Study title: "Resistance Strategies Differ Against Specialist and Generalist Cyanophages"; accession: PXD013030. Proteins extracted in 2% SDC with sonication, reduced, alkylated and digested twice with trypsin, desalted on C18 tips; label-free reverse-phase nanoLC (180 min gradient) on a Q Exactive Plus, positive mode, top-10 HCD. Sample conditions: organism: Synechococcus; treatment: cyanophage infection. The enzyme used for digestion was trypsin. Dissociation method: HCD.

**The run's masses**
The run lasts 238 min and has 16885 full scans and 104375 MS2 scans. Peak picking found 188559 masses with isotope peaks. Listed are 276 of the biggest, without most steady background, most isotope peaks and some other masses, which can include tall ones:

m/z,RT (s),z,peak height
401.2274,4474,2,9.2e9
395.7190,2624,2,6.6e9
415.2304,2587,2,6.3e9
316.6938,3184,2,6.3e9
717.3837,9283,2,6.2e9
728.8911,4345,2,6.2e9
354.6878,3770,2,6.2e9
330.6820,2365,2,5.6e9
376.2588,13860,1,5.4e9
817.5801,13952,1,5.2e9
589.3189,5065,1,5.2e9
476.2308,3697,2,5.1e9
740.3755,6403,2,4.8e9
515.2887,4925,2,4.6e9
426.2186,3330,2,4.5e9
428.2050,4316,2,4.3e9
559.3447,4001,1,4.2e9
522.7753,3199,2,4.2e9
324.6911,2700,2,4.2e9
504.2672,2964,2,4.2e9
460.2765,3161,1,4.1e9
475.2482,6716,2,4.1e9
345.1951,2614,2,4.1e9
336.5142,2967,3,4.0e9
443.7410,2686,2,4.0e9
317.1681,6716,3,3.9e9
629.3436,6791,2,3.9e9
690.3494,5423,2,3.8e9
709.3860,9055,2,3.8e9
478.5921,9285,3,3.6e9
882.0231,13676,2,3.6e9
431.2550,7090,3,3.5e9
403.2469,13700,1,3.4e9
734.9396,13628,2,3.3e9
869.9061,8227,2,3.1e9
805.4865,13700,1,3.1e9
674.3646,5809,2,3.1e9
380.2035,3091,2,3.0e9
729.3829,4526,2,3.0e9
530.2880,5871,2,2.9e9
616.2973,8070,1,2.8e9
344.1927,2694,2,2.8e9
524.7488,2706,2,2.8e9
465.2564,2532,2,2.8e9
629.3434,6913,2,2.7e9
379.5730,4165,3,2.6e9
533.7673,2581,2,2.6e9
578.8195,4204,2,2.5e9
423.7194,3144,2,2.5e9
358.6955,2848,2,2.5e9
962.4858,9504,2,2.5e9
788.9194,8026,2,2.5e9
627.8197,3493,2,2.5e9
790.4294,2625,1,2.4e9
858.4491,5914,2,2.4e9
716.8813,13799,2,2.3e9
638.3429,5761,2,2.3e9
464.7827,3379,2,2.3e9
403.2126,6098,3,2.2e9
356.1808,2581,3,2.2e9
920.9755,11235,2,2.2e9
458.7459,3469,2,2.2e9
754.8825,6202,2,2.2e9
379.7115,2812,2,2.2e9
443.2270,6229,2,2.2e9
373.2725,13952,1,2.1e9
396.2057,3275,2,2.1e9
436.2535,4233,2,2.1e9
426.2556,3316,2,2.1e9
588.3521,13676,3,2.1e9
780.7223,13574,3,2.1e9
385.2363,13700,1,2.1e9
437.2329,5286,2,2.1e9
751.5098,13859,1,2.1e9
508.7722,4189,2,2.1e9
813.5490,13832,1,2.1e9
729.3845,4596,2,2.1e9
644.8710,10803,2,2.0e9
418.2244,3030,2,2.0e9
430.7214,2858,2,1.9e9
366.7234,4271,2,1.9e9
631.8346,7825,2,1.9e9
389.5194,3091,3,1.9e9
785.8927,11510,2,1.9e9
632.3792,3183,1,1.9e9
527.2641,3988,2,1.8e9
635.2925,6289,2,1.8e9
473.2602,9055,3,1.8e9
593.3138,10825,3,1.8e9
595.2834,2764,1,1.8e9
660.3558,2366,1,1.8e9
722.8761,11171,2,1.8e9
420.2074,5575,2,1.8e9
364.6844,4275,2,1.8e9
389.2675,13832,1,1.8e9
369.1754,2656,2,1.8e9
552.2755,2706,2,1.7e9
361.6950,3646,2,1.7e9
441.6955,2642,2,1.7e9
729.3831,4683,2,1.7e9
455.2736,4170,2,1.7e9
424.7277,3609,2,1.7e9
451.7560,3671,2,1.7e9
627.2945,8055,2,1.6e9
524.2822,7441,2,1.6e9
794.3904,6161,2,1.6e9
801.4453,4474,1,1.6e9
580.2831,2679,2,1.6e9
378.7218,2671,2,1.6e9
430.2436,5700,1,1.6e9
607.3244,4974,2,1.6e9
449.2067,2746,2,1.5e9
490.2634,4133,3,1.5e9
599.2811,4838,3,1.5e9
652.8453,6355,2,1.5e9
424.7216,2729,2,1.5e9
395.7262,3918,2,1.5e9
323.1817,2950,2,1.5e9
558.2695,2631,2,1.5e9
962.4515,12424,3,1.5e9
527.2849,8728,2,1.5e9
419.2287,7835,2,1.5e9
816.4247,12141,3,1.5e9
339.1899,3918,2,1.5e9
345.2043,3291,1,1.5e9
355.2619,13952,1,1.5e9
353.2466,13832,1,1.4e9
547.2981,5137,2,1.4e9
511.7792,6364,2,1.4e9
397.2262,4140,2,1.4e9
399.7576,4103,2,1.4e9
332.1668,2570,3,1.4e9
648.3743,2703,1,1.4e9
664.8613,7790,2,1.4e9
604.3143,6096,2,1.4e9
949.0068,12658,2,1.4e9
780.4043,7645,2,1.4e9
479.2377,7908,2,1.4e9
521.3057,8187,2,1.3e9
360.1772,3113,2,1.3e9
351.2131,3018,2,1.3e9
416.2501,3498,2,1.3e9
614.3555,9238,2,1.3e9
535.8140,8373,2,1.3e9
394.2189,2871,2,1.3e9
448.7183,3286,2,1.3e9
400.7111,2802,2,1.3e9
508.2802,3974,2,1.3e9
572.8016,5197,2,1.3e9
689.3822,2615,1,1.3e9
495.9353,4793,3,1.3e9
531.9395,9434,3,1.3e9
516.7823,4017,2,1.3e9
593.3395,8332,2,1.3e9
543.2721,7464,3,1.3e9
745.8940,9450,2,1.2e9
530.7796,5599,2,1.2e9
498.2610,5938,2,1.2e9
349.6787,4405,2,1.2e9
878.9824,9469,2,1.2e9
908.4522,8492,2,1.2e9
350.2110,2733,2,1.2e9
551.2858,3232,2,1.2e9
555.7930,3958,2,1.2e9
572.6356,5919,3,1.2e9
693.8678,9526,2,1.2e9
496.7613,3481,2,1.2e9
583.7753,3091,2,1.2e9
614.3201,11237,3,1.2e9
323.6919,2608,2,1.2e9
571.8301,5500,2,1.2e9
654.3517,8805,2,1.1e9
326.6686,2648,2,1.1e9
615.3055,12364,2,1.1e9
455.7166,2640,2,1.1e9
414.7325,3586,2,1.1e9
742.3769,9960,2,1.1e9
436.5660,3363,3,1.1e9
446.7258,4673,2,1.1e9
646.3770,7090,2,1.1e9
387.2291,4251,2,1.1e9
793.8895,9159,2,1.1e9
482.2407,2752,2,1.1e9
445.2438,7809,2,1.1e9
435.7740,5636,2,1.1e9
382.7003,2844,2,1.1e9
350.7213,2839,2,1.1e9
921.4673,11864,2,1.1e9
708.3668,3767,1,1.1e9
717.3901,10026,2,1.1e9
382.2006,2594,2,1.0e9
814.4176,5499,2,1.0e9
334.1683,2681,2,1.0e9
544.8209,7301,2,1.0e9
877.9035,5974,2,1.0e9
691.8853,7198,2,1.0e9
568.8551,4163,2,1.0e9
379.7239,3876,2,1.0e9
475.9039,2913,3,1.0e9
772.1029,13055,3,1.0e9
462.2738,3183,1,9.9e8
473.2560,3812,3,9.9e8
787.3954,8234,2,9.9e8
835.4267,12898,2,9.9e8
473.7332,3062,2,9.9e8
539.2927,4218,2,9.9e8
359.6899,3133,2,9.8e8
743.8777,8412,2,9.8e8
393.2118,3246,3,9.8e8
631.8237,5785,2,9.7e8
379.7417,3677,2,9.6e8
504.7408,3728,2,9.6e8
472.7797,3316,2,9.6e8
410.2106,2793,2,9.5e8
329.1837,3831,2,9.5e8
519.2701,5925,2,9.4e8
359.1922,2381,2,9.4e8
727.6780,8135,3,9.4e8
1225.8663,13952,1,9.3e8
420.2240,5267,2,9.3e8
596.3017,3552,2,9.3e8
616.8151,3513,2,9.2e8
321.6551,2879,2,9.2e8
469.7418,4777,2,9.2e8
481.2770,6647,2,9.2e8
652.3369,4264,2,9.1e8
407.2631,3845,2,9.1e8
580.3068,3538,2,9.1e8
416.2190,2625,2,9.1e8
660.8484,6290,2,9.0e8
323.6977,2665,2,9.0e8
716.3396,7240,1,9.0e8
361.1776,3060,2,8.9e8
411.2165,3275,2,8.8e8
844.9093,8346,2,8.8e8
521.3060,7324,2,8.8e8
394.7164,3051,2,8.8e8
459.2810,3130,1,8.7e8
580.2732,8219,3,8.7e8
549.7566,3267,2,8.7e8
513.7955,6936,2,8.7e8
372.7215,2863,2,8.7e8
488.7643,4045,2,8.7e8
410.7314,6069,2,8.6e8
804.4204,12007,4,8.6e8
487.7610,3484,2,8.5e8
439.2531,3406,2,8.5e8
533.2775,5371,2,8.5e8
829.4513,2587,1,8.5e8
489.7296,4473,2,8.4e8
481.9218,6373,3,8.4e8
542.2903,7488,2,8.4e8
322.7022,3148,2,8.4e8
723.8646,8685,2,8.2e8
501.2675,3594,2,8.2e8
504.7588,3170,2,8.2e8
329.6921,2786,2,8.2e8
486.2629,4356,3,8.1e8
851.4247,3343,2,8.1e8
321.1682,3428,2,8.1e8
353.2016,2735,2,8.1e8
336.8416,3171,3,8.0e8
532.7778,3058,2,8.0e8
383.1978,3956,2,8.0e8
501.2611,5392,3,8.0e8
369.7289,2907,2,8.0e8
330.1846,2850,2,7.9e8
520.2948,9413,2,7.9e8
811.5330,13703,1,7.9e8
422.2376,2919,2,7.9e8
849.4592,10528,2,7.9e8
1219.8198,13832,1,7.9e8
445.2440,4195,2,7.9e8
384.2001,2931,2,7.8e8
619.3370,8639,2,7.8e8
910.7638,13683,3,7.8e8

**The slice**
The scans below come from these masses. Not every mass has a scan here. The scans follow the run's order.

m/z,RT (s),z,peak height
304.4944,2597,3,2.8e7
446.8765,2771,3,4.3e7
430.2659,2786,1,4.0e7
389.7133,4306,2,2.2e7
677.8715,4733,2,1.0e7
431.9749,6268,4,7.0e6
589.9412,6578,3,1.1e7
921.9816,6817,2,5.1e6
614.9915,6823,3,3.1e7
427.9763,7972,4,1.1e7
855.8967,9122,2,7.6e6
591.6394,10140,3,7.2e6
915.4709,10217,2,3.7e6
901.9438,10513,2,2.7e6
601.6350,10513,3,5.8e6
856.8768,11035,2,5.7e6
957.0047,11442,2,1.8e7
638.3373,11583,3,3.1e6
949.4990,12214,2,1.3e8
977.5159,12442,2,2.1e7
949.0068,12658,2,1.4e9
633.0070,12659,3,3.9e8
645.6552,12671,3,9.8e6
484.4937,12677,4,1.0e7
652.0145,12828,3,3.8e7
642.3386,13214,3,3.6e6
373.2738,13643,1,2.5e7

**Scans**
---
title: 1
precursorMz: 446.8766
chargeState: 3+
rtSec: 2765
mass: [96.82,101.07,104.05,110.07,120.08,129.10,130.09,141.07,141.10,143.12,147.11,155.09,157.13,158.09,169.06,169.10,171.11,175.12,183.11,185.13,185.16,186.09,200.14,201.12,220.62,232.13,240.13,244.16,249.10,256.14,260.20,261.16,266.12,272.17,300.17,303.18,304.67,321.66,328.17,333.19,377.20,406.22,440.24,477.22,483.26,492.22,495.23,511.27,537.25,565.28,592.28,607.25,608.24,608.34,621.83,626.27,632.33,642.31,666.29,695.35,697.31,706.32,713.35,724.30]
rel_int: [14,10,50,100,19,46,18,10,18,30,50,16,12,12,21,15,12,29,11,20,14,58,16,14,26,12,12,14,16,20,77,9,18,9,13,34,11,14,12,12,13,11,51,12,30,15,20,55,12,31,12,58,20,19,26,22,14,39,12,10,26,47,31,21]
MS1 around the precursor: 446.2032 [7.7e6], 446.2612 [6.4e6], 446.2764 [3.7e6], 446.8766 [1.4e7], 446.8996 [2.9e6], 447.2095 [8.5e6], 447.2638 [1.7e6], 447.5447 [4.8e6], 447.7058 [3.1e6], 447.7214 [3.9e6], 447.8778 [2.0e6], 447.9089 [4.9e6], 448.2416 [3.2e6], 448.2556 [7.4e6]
Assignments:
imm(Q) 101.07
imm(M) 104.05
imm(H) 110.07
y1-17 158.09
y1 175.12
y4^2 220.62
b2-17 249.10
y5^2 256.14
b2 266.12
y3 303.18
y6^2 321.66
y4 440.24
b5-18 477.22
b5 495.23
y5 511.27
y11^2 537.25
y12-18^2 592.28
b6 626.27
y6 642.31
b7 697.31
y7 713.35
Hits:
* HQAGTMAMAHAGR | 99%

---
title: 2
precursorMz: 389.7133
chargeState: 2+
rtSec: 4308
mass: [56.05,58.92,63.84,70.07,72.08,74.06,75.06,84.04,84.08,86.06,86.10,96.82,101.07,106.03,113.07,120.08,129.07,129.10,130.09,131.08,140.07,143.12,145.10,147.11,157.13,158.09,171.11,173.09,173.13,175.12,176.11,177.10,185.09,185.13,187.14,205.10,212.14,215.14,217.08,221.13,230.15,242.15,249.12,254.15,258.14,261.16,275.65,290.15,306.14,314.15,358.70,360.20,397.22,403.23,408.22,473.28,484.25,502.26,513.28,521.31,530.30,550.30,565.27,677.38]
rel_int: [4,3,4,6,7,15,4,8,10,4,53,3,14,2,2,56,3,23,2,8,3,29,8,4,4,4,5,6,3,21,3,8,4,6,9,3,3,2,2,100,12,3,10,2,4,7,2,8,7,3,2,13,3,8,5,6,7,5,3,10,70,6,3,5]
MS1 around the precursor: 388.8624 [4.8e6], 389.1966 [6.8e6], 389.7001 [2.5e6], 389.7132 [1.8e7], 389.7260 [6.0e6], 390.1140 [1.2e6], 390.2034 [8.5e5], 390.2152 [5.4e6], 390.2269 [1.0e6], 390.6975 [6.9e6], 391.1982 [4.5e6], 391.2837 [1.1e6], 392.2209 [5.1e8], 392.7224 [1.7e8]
Assignments:
a1 74.06
imm(Q-17) 84.04
imm(L/I) 86.10
imm(Q) 101.07
imm(F) 120.08
int. GL-28 143.12
y1-17 158.09
int. GL 171.11
y1 175.12
int. FG-28 177.10
int. FG 205.10
a2 221.13
b2 249.12
b3 306.14
y3 360.20
y4 473.28
y5-17 513.28
y5 530.30
y6 677.38
Hits:
* TFGLGQR | 98%

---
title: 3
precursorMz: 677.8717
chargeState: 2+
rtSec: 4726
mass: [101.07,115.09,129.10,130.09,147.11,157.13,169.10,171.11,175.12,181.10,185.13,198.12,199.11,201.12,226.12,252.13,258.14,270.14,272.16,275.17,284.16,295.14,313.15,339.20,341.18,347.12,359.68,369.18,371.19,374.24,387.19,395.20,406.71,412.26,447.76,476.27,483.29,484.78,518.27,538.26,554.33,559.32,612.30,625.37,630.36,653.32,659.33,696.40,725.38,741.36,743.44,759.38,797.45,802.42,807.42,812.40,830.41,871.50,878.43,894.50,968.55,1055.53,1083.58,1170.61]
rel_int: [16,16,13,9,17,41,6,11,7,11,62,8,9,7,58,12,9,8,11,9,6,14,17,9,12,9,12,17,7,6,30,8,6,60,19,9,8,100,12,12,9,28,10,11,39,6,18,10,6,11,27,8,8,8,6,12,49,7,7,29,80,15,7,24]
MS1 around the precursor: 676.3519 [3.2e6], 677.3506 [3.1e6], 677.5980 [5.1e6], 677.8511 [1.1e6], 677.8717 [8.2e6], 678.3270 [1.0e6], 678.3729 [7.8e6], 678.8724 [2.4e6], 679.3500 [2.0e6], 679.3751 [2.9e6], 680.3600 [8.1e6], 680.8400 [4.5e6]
Assignments:
imm(Q) 101.07
y1-18 129.10
y1-17 130.09
y1 147.11
a2 157.13
b2 185.13
int. PQ-28 198.12
int. PQ 226.12
y2-17 258.14
b3 272.16
y2 275.17
int. PQL 339.20
b4-18 369.18
y3 374.24
b4 387.19
y9-17^2 476.27
y9^2 484.78
y5 559.32
b6 612.30
y6 630.36
b7 725.38
y7 743.44
y8 871.50
y9 968.55
y10 1083.58
y11 1170.61
Hits:
* LASDPQLAGQVQK | 99%

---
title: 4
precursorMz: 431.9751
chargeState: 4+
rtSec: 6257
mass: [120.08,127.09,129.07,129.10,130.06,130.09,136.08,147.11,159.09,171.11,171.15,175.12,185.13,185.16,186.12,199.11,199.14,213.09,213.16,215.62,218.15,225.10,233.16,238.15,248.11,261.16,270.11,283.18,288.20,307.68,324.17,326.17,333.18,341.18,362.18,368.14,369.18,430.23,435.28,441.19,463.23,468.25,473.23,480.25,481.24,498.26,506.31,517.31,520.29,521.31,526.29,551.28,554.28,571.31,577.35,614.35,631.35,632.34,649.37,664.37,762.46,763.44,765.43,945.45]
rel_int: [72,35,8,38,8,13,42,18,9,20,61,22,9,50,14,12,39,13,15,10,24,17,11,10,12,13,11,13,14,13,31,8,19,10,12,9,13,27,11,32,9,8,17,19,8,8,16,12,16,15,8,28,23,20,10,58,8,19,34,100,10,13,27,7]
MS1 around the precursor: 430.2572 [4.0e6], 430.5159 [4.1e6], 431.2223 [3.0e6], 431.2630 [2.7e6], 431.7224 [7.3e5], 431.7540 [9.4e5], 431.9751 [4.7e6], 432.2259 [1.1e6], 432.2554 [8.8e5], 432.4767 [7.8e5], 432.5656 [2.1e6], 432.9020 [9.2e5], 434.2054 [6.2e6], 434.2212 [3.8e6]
Assignments:
imm(F) 120.08
y1-18 129.10
y1-17 130.09
y1 147.11
b2 225.10
b3 324.17
y8^2 473.23
b5 520.29
y8 945.45
Hits:
* SHVPVFITEQM[Oxidation]VGHK | 90%

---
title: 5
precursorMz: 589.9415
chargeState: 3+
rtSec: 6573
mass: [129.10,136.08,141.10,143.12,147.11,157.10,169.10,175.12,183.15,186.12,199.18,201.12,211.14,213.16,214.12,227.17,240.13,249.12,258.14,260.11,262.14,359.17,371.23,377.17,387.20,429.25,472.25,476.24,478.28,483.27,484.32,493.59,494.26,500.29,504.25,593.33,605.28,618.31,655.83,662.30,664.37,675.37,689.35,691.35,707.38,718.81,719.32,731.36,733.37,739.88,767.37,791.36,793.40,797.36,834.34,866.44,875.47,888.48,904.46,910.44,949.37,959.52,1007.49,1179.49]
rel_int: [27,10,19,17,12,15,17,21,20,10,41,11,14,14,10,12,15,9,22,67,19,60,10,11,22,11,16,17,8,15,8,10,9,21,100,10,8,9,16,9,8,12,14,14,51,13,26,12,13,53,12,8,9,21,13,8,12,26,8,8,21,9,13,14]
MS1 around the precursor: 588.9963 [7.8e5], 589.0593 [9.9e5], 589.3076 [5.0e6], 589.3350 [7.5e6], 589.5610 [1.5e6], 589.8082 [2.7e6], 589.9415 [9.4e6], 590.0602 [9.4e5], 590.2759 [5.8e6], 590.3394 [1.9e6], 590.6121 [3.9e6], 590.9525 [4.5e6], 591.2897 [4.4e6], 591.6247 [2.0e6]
Assignments:
y1-18 129.10
y1 147.11
a2 199.18
b2 227.17
y2 262.14
y3 377.17
y4 476.24
y5 605.28
y6 662.30
y7 719.32
y8 834.34
y9 949.37
y11-18 1179.49
Hits:
* IIGVM[Carbamidomethyl]TFDDGGEVDDK | 20%
* [Carbamidomethyl]-IIGVMTFDDGGEVDDK | 5%
Too few site-determining ions to place the modification firmly.

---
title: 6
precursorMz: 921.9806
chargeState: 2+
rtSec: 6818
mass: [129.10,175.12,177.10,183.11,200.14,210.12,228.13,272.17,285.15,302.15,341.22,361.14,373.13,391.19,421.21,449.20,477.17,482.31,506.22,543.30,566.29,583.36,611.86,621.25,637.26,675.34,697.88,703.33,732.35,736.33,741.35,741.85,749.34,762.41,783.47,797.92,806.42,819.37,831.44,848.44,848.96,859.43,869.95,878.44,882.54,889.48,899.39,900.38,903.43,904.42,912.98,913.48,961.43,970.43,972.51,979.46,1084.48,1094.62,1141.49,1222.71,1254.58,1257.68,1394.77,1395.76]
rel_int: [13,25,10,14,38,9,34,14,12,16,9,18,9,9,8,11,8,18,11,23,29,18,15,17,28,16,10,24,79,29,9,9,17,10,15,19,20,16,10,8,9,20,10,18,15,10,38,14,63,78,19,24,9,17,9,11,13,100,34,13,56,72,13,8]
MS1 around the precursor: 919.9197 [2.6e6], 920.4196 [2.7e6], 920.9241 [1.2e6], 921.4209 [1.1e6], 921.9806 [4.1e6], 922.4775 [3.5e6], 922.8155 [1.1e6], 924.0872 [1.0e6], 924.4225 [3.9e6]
Assignments:
y1 175.12
y2 272.17
b3-18 302.15
int. AEGD 373.13
b4 449.20
y4 482.31
b5 506.22
y5 583.36
y11^2 611.86
b6 621.25
y13^2 697.88
b7 749.34
y14^2 762.41
y7 783.47
y15^2 797.92
y16^2 848.44
y8 882.54
prec-18^2 912.98
prec-18^2 13C 913.48
b9 961.43
y10 1094.62
y11 1222.71
y13 1394.77
Hits:
* FTAEGDKPDVTVTPIPR | 99%

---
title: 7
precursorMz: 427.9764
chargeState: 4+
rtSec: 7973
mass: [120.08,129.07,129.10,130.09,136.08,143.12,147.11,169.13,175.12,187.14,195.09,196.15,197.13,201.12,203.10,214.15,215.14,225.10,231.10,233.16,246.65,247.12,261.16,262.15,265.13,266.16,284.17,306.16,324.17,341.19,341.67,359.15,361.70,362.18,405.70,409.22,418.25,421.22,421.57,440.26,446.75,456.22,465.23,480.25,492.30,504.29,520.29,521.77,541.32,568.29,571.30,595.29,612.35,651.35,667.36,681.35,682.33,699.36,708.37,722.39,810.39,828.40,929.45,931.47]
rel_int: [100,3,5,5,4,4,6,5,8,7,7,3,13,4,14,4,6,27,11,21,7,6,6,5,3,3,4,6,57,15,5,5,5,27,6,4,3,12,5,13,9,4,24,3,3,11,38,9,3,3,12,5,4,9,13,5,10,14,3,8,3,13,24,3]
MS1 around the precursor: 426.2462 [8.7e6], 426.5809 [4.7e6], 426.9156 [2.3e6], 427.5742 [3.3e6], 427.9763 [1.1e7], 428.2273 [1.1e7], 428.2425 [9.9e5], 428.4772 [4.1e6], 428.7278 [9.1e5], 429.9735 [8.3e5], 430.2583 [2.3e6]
Against scan 4, this peptide measures about 15.99 Da lighter. Recurring here: scan 4's b2, b3, b5 and y1. Shifted by that mass, divided by the ion's charge: that scan's y8 to 929.45, y8^2 to 465.23.
Assignments:
imm(F) 120.08
y1-18 129.10
y1-17 130.09
y1 147.11
int. VP-28 169.13
int. IT-28 187.14
int. GH 195.09
int. VP 197.13
int. TE-28 203.10
int. IT 215.14
b2 225.10
int. TE 231.10
int. FI-28 233.16
int. FI 261.16
y2-18 266.16
y2 284.17
b3-18 306.16
b3 324.17
y3 341.19
y6-17^2 341.67
int. TEQ 359.15
y7-18^2 405.70
b4 421.22
y4 440.26
y8-18^2 456.22
y8^2 465.23
a5 492.30
b5 520.29
y9^2 521.77
y5 571.30
b6 667.36
y6-17 682.33
y6 699.36
y7-18 810.39
y7 828.40
y8 929.45
Hits:
* SHVPVFITEQMVGHK | 99%

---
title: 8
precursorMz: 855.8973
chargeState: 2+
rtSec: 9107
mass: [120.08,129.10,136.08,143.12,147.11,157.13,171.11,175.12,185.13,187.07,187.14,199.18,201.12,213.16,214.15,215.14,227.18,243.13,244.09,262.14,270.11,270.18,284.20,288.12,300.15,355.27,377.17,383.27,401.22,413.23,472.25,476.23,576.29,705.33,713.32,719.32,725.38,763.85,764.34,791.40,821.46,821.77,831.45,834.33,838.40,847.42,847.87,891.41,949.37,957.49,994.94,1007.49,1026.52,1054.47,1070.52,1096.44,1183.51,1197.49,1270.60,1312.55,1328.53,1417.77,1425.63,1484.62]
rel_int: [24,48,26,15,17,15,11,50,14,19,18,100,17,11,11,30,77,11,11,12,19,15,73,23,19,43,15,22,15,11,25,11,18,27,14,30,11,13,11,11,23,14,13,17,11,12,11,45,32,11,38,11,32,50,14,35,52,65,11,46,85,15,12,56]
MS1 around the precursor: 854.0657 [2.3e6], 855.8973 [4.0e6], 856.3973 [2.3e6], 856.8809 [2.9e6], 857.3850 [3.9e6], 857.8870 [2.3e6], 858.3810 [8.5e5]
Assignments:
imm(F) 120.08
y1-18 129.10
int. IG-28 143.12
y1 147.11
int. IG 171.11
int. GE 187.07
a2 199.18
b2 227.18
int. GGE 244.09
y2 262.14
int. IGV 270.18
b3 284.20
a4 355.27
y3 377.17
b4 383.27
int. IGVM 401.22
y4 476.23
y7 719.32
y8 834.33
y9 949.37
y10 1096.44
y11 1197.49
y12 1328.53
y14 1484.62
Hits:
* IIGVMTFDDGGEVDDK | 99%

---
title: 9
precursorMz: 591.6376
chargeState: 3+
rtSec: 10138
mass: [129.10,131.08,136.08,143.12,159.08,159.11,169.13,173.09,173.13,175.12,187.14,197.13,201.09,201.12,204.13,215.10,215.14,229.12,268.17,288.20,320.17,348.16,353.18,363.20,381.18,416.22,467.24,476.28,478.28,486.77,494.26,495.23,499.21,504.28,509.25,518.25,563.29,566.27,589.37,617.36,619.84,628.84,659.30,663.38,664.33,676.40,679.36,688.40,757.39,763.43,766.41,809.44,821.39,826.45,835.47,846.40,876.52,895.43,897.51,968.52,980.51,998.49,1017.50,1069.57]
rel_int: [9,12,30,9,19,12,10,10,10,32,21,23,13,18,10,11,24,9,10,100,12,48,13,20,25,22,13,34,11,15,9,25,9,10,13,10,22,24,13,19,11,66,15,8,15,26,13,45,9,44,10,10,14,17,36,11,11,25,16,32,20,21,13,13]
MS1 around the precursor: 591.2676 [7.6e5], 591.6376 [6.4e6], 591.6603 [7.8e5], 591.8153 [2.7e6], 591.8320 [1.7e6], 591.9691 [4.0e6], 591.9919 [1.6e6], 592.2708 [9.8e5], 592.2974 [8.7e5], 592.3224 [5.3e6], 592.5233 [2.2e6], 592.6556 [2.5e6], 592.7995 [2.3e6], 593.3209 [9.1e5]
Assignments:
a2 131.08
b2 159.08
y1 175.12
int. GTPP 353.18
y3 363.20
int. PPGE 381.18
y4 476.28
int. PPGEL 494.26
b6-18 499.21
y5 589.37
y12-18^2 619.84
y12^2 628.84
y6 676.40
y7 763.43
y8 876.52
Hits:
* SAAEGTPPGELSSLLTSR | 99%

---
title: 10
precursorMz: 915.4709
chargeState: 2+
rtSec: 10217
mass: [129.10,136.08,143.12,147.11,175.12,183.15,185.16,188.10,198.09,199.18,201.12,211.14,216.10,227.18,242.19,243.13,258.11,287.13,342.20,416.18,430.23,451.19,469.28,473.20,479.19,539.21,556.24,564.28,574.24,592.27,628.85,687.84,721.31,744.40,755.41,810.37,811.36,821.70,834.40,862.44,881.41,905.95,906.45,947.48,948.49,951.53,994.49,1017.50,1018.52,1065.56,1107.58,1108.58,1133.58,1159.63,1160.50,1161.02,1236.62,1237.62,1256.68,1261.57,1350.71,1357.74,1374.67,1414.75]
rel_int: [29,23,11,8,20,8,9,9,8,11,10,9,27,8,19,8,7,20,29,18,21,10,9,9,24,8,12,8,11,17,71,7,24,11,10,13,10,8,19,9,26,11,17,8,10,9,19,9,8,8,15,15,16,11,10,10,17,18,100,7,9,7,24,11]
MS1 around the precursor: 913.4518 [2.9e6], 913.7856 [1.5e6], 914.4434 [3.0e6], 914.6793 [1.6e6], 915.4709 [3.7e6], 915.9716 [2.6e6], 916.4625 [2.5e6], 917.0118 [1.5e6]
Assignments:
y1 175.12
a2 188.10
b2-18 198.09
b2 216.10
int. AEG 258.11
b3 287.13
b4 416.18
b5 473.20
b6-18 556.24
b6 574.24
y12^2 628.85
y11 1159.63
y12 1256.68
y13 1357.74
y14 1414.75
Hits:
* [Carbamidomethyl]-SAAEGTPPGELSSLLTSR | 35%

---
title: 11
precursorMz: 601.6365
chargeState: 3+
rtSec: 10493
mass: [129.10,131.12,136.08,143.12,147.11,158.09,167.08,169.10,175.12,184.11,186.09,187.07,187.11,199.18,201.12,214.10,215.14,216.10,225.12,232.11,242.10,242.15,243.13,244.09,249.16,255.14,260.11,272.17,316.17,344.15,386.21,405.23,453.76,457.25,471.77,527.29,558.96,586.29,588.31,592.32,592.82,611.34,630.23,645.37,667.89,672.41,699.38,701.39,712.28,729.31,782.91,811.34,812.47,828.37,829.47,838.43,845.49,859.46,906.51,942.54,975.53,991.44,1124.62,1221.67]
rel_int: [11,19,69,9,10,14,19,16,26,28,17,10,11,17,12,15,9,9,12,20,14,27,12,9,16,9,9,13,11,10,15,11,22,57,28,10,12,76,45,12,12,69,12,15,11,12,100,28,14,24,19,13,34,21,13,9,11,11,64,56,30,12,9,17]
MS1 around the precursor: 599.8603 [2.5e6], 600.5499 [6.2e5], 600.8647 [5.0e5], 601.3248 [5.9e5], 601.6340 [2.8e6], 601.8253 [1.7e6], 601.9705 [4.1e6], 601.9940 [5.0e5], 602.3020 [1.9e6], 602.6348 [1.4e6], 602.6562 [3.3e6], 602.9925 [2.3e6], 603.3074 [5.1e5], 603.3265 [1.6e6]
Assignments:
imm(Y) 136.08
a2 158.09
y1 175.12
b2 186.09
int. EG 187.07
int. IE-28 215.14
int. IE-18 225.12
int. IE 243.13
y2-17 255.14
y2 272.17
y3 386.21
y4 457.25
y5 586.29
b6 630.23
y6 699.38
b7-17 712.28
b7 729.31
b8-17 811.34
y7 812.47
b8 828.37
y8 975.53
b9 991.44
Hits:
* NAEGEEVVYIIEANPR | 99%

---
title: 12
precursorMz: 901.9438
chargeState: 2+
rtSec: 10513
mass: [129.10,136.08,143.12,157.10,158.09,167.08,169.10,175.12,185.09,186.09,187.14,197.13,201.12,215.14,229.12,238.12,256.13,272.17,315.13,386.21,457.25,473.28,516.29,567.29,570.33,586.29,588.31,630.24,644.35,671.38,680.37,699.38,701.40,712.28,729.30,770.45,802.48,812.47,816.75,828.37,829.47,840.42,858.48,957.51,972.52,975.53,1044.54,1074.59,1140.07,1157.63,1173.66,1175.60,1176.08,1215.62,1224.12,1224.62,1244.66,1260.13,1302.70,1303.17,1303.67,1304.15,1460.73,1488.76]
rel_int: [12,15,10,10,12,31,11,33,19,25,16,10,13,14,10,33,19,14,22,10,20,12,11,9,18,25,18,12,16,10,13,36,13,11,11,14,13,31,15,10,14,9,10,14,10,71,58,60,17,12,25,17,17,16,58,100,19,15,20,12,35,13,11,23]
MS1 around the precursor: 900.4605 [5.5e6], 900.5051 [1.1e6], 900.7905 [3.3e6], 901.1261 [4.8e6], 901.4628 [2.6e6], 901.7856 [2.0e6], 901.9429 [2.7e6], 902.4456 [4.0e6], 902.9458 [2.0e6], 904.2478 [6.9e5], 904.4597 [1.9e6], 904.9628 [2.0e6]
Same neutral mass as scan 11, in a different charge state and at about the same time. The peaks in common include that scan's y1, y2, y3, y4, y5, y6, y7 and y8.
Assignments:
imm(Y) 136.08
a2 158.09
y1 175.12
b2 186.09
y2 272.17
b3 315.13
y3 386.21
y4 457.25
y5 586.29
b6 630.24
y6 699.38
b7-17 712.28
b7 729.30
y7 812.47
b8 828.37
y8-18 957.51
y8 975.53
y9 1074.59
y10 1173.66
y11 1302.70
y13 1488.76
Hits:
* NAEGEEVVYIIEANPR | 90%

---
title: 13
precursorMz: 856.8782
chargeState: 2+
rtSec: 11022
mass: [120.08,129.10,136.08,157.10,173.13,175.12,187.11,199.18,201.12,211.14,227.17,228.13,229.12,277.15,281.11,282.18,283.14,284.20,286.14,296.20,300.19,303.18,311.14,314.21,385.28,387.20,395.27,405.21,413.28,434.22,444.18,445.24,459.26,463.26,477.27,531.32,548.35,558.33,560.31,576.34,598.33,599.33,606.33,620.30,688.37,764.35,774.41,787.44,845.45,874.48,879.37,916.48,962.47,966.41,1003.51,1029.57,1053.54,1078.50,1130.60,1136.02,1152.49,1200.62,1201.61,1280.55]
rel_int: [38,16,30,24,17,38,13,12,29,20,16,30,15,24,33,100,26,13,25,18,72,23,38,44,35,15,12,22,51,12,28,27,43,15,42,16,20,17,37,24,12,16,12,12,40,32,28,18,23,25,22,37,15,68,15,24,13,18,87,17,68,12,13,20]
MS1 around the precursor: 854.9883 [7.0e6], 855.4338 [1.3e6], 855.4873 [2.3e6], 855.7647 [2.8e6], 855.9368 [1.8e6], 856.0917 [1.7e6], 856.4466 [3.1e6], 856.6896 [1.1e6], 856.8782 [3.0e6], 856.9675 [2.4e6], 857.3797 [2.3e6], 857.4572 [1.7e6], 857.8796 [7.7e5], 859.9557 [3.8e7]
Assignments:
imm(F) 120.08
y1 175.12
a2 201.12
b2 229.12
b3 286.14
y2 303.18
y3 434.22
y4 620.30
y6 764.35
y7 879.37
y8 966.41
y9 1152.49
y10 1280.55
Hits:
* LDGFQWSDGSWMQR | 99%

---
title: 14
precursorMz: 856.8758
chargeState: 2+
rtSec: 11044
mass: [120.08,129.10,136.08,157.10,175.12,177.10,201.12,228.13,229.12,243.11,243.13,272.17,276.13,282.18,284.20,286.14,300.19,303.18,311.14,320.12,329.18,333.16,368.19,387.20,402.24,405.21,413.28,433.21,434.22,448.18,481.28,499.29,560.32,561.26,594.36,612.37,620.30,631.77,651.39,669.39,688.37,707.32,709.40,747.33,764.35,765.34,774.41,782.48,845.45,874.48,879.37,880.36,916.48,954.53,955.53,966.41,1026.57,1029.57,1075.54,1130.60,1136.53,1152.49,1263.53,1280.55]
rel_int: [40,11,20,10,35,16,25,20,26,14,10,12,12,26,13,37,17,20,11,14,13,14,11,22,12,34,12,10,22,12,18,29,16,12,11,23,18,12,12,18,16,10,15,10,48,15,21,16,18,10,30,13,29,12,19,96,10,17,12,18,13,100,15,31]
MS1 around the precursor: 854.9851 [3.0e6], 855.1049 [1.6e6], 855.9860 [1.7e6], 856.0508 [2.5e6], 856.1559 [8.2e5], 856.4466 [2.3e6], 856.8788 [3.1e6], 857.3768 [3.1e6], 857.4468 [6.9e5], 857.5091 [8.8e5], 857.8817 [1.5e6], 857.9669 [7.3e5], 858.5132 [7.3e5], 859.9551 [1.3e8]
Same precursor as scan 13 and at about the same time. The peaks in common include scan 13's y2, y3, y4, y6, y7, y8, y9 and y10.
Assignments:
imm(F) 120.08
y1 175.12
a2 201.12
b2 229.12
int. FQ 276.13
b3 286.14
y2 303.18
int. DGF 320.12
int. GFQ 333.16
a4 405.21
b4 433.21
y3 434.22
int. DGFQ 448.18
y4 620.30
y10-18^2 631.77
y5 707.32
y6 764.35
y7 879.37
y8 966.41
y9 1152.49
y10-17 1263.53
y10 1280.55
Hits:
* LDGFQWSDGSWMQR | 99%

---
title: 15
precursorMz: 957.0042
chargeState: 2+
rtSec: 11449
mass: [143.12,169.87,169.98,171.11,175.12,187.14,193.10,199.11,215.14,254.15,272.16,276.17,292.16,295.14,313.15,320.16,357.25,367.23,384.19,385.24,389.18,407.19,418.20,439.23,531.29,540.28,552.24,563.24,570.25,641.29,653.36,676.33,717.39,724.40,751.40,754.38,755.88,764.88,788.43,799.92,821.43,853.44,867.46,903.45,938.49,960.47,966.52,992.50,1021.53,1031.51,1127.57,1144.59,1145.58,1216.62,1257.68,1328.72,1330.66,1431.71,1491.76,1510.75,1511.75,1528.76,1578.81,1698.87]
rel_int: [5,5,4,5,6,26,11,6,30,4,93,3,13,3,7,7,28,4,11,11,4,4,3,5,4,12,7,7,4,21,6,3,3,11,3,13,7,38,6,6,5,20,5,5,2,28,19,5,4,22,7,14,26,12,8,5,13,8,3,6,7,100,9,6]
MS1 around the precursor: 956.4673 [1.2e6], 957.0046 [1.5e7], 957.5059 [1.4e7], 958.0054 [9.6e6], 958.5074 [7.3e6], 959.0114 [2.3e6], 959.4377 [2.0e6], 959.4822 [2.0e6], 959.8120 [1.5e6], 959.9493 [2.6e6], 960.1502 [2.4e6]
Assignments: nothing assigned
Hits: no peptide assigned

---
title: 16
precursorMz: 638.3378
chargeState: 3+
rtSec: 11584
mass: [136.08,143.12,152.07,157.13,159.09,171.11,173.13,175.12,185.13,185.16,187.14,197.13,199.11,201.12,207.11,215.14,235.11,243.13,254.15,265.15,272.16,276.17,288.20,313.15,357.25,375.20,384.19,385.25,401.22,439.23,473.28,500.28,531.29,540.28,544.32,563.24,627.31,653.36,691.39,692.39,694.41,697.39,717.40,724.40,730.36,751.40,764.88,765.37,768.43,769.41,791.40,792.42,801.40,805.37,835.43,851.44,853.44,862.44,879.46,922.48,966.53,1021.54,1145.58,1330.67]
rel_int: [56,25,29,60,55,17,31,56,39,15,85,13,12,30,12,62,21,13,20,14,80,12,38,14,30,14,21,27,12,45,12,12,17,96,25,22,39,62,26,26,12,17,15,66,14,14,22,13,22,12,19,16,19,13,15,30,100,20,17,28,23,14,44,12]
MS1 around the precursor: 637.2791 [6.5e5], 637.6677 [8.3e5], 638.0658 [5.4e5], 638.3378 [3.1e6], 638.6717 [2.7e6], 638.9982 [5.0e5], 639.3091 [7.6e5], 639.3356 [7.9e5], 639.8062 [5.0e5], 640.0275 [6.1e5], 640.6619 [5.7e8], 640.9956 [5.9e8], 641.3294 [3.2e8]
Assignments: nothing assigned
Hits: no reliable match

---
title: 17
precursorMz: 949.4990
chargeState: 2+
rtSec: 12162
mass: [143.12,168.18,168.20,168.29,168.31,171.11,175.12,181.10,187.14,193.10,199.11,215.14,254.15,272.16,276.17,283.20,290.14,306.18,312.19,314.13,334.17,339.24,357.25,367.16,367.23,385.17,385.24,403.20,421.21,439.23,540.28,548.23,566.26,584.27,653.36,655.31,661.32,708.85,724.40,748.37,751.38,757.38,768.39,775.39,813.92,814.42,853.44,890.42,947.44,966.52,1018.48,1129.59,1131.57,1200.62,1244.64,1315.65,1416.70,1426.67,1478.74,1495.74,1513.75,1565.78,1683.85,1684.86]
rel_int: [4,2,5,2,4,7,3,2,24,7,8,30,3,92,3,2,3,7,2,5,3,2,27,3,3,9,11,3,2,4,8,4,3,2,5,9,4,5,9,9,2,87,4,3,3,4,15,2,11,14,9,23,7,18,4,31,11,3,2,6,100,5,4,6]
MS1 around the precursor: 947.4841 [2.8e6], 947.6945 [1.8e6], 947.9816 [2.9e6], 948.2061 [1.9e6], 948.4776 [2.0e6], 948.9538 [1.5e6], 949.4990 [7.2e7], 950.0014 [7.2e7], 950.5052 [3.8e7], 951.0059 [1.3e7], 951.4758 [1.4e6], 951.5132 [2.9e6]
Assignments:
int. LG-28 143.12
int. LG 171.11
y1 175.12
int. PT-18 181.10
a2 187.14
int. PT 199.11
b2 215.14
b3-18 254.15
b3 272.16
y2 276.17
int. LPT 312.19
int. PTN[Deamidated] 314.13
a4 357.25
b4-18 367.23
int. PTN[Deamidated]A 385.17
b4 385.24
y3 439.23
y4 540.28
int. PTN[Deamidated]AY 548.23
y5 653.36
int. PTN[Deamidated]AYI 661.32
y12^2 708.85
y6 724.40
y13-18^2 748.37
y13^2 757.38
y14^2 813.92
y14^2 13C 814.42
y7 853.44
y8 966.52
y9 1129.59
y10 1200.62
y11 1315.65
y12 1416.70
y13-18 1495.74
y13 1513.75
y15 1683.85
y15 13C 1684.86
Hits:
* TLGLPTN[Deamidated]AYIEALTYTR | 99%

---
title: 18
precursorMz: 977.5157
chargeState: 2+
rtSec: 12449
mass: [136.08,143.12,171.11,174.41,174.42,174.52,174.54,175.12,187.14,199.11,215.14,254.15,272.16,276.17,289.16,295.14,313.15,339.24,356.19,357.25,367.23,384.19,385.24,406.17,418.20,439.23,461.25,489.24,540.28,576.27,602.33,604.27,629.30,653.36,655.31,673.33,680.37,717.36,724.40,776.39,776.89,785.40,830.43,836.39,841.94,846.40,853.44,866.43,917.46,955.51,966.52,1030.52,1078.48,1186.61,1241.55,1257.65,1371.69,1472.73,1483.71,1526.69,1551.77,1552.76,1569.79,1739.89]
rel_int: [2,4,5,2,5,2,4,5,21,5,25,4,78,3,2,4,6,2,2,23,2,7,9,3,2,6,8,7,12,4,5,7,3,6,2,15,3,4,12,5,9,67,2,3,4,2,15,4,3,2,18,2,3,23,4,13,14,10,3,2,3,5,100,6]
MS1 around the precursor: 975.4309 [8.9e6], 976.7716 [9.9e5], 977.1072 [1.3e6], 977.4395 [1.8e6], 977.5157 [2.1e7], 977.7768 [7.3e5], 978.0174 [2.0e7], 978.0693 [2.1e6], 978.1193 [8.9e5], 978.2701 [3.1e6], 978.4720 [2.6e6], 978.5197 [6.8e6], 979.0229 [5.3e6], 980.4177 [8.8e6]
Assignments: nothing assigned
Hits: unidentified

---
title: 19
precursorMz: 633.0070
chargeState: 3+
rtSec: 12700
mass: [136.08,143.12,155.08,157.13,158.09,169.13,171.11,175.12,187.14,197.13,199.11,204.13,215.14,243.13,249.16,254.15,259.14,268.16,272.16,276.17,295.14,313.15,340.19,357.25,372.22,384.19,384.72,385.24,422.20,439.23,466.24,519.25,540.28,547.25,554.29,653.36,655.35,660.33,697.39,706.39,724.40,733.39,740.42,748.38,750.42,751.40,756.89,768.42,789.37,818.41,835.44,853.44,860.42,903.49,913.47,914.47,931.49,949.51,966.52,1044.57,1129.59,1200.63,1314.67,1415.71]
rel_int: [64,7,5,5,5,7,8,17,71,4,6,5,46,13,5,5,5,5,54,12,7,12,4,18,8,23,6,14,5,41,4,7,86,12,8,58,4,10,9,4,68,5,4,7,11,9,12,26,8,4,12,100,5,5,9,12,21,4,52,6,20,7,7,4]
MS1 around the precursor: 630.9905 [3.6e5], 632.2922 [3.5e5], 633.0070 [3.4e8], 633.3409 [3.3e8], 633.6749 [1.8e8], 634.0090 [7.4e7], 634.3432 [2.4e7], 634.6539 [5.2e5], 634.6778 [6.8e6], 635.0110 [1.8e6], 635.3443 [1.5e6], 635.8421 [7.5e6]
Against scan 17, this peptide measures about 0.98 Da lighter. Recurring here: that scan's y3, y4, y5, y6, y7, y8, y9 and y10. Moved by the same mass, divided by the ion's charge: that scan's y11 to 1314.67, y12 to 1415.71, y13^2 to 756.89.
Assignments:
imm(Y) 136.08
int. LG-28 143.12
y1-17 158.09
int. LG 171.11
y1 175.12
a2 187.14
b2-18 197.13
int. PT 199.11
b2 215.14
int. IE 243.13
b3-18 254.15
y2-17 259.14
int. GLP 268.16
b3 272.16
y2 276.17
int. PTN-18 295.14
int. PTN 313.15
a4 357.25
int. PTNA 384.19
b4 385.24
y3-17 422.20
y3 439.23
y4 540.28
int. PTNAY 547.25
y5 653.36
int. PTNAYI 660.33
b7 697.39
y6-18 706.39
y6 724.40
a8 740.42
b8-18 750.42
y13^2 756.89
b8 768.42
y7-18 835.44
y7 853.44
a9 903.49
b9-18 913.47
b9-17 914.47
b9 931.49
y8 966.52
b10 1044.57
y9 1129.59
y10 1200.63
y11 1314.67
y12 1415.71
Hits:
* TLGLPTNAYIEALTYTR | 99%

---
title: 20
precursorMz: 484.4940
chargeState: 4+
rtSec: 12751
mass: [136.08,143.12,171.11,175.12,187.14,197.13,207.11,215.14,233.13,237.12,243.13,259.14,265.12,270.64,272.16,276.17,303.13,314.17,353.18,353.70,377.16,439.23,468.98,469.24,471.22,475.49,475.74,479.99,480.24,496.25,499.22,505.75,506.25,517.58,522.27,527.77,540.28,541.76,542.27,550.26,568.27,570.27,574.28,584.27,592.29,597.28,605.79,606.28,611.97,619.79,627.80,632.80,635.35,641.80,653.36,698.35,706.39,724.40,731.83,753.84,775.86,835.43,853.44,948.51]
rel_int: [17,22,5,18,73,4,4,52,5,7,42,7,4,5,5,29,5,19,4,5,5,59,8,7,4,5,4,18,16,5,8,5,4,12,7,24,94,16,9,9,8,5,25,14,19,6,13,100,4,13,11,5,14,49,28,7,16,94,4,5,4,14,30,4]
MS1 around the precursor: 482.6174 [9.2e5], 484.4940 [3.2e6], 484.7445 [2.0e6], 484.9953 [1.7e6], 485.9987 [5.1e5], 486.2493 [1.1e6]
Relative to scan 19, this peptide measures about 37.95 Da heavier. Recurring here: scan 19's b2, b3, y1, y2, y3, y4, y5 and y6. Moved by the same mass, divided by the ion's charge: scan 19's y13^2 to 775.86.
Assignments:
imm(Y) 136.08
int. LG-28 143.12
int. LG 171.11
y1 175.12
a2 187.14
b2-18 197.13
b2 215.14
int. TY-28 237.12
y2-17 259.14
int. TY 265.12
y4^2 270.64
b3 272.16
y2 276.17
y6-18^2 353.70
y3 439.23
prec-18^4 479.99
prec-18^4 13C 480.24
y4-18 522.27
y4 540.28
y9^2 584.27
y10^2 619.79
y5-18 635.35
y5 653.36
y6-18 706.39
y6 724.40
y13^2 775.86
Hits:
* TLGLPTNAYIEALTYTR with a calcium ion in place of two protons (+37.947 Da) (unlocalised) | 90%

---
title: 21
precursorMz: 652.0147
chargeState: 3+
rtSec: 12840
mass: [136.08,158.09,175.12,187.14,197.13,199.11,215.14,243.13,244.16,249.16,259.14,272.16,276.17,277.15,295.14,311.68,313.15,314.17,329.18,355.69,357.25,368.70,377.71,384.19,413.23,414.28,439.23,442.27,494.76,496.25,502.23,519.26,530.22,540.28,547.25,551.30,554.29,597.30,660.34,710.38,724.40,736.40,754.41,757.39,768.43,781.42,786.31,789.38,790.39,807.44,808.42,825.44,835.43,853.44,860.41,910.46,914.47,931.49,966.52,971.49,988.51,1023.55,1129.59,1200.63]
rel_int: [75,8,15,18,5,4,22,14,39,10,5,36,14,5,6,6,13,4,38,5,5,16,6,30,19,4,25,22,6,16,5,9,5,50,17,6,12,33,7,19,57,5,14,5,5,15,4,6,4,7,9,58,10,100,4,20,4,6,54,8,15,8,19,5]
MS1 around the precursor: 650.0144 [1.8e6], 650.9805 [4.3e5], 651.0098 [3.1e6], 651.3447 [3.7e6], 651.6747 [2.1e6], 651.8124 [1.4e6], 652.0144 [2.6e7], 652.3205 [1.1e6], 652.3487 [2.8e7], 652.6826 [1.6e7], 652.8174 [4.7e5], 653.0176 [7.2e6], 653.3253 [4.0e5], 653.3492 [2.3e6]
Assignments: nothing assigned
Hits: no confident match

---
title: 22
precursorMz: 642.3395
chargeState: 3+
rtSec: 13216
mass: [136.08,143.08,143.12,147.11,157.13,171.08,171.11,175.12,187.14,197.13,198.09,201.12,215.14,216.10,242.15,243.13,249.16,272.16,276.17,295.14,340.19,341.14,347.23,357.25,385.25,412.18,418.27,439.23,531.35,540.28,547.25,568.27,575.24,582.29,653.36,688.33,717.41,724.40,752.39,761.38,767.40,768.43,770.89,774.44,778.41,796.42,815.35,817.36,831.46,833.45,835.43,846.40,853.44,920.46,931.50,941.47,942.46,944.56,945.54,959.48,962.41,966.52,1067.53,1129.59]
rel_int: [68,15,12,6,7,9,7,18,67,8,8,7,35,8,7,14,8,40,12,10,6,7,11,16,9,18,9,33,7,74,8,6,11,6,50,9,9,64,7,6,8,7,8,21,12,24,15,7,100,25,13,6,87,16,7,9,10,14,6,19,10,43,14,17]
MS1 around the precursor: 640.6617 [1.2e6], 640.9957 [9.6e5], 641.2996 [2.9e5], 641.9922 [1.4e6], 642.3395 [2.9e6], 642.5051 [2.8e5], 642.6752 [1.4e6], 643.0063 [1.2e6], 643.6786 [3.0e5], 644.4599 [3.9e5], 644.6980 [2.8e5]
Compared with scan 19, the neutral mass is about 28.00 Da heavier. Shared peaks include scan 19's y2, y3, y4, y5, y6, y7, y8 and y9. Moved by the same mass, divided by the ion's charge: that scan's b8 to 796.42, b9 to 959.48, y13^2 to 770.89.
Assignments:
imm(Y) 136.08
int. LG-28 143.12
int. LG 171.11
y1 175.12
a2 187.14
b2-18 197.13
b2 215.14
int. IE 243.13
b3 272.16
y2 276.17
int. PT[Formyl]N 341.14
a4 357.25
b4 385.25
int. PT[Formyl]NA 412.18
y3 439.23
y4 540.28
int. PT[Formyl]NAY 575.24
y5 653.36
int. PT[Formyl]NAYI 688.33
y6 724.40
a8 768.43
y13^2 770.89
b8-18 778.41
b8 796.42
y7-18 835.43
y7 853.44
b9-18 941.47
b9-17 942.46
b9 959.48
y8 966.52
y9 1129.59
Hits:
* TLGLPT[Formyl]NAYIEALTYTR | 85%

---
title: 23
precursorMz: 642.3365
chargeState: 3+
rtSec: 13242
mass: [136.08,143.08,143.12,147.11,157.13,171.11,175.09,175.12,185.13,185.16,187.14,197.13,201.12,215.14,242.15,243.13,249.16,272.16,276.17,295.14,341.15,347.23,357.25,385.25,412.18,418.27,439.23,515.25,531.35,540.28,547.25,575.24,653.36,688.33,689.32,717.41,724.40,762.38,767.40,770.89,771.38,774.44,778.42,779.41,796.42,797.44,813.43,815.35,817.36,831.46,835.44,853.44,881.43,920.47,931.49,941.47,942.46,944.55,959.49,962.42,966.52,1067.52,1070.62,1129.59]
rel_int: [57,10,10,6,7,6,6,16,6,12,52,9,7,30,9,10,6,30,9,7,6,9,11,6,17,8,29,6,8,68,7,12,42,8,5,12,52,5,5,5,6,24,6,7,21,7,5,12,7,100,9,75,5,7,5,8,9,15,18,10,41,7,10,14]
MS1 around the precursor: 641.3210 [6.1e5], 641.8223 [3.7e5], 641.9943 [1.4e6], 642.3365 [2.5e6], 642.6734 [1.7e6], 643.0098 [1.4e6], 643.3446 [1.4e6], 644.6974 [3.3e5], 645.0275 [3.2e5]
Same precursor as scan 22 and at about the same time. The peaks in common include scan 22's y3, y4, y5, y6, y7, y8, y9 and y13^2.
Assignments:
imm(Y) 136.08
int. LG-28 143.12
int. AL-28 157.13
int. LG 171.11
y1 175.12
int. AL 185.13
a2 187.14
b2-18 197.13
b2 215.14
int. IE 243.13
b3 272.16
y2 276.17
int. PT[Formyl]N 341.15
a4 357.25
b4 385.25
int. PT[Formyl]NA 412.18
y3 439.23
y4 540.28
int. PT[Formyl]NAY 575.24
y5 653.36
int. PT[Formyl]NAYI 688.33
y6 724.40
y13^2 770.89
y13^2 13C 771.38
b8 796.42
y7-18 835.44
y7 853.44
a9 931.49
b9-18 941.47
b9-17 942.46
b9 959.49
y8 966.52
y9 1129.59
Hits:
* TLGLPT[Formyl]NAYIEALTYTR | 85%

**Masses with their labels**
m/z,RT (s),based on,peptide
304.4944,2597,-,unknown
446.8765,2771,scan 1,HQAGTMAMAHAGR
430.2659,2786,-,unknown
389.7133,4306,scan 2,TFGLGQR
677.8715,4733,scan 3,LASDPQLAGQVQK
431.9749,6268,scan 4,SHVPVFITEQM[Oxidation]VGHK
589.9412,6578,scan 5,IIGVM[Carbamidomethyl]TFDDGGEVDDK (only a guess)
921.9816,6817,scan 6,FTAEGDKPDVTVTPIPR
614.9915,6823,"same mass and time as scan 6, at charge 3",FTAEGDKPDVTVTPIPR
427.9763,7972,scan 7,SHVPVFITEQMVGHK
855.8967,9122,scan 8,IIGVMTFDDGGEVDDK
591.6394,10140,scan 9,SAAEGTPPGELSSLLTSR
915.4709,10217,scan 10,[Carbamidomethyl]-SAAEGTPPGELSSLLTSR (only a guess)
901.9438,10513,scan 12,NAEGEEVVYIIEANPR
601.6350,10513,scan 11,NAEGEEVVYIIEANPR
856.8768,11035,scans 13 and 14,LDGFQWSDGSWMQR
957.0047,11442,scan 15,unknown
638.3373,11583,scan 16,unknown
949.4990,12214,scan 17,TLGLPTN[Deamidated]AYIEALTYTR
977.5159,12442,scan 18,unknown
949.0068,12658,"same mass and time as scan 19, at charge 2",TLGLPTNAYIEALTYTR
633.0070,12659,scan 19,TLGLPTNAYIEALTYTR
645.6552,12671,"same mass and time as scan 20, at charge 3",TLGLPTNAYIEALTYTR with a calcium ion in place of two protons (+37.947 Da); the site is not settled
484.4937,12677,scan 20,"TLGLPTNAYIEALTYTR and a calcium ion in place of two protons (+37.947 Da), position not fixed by the fragments"
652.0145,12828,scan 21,unknown
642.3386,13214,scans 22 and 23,TLGLPT[Formyl]NAYIEALTYTR
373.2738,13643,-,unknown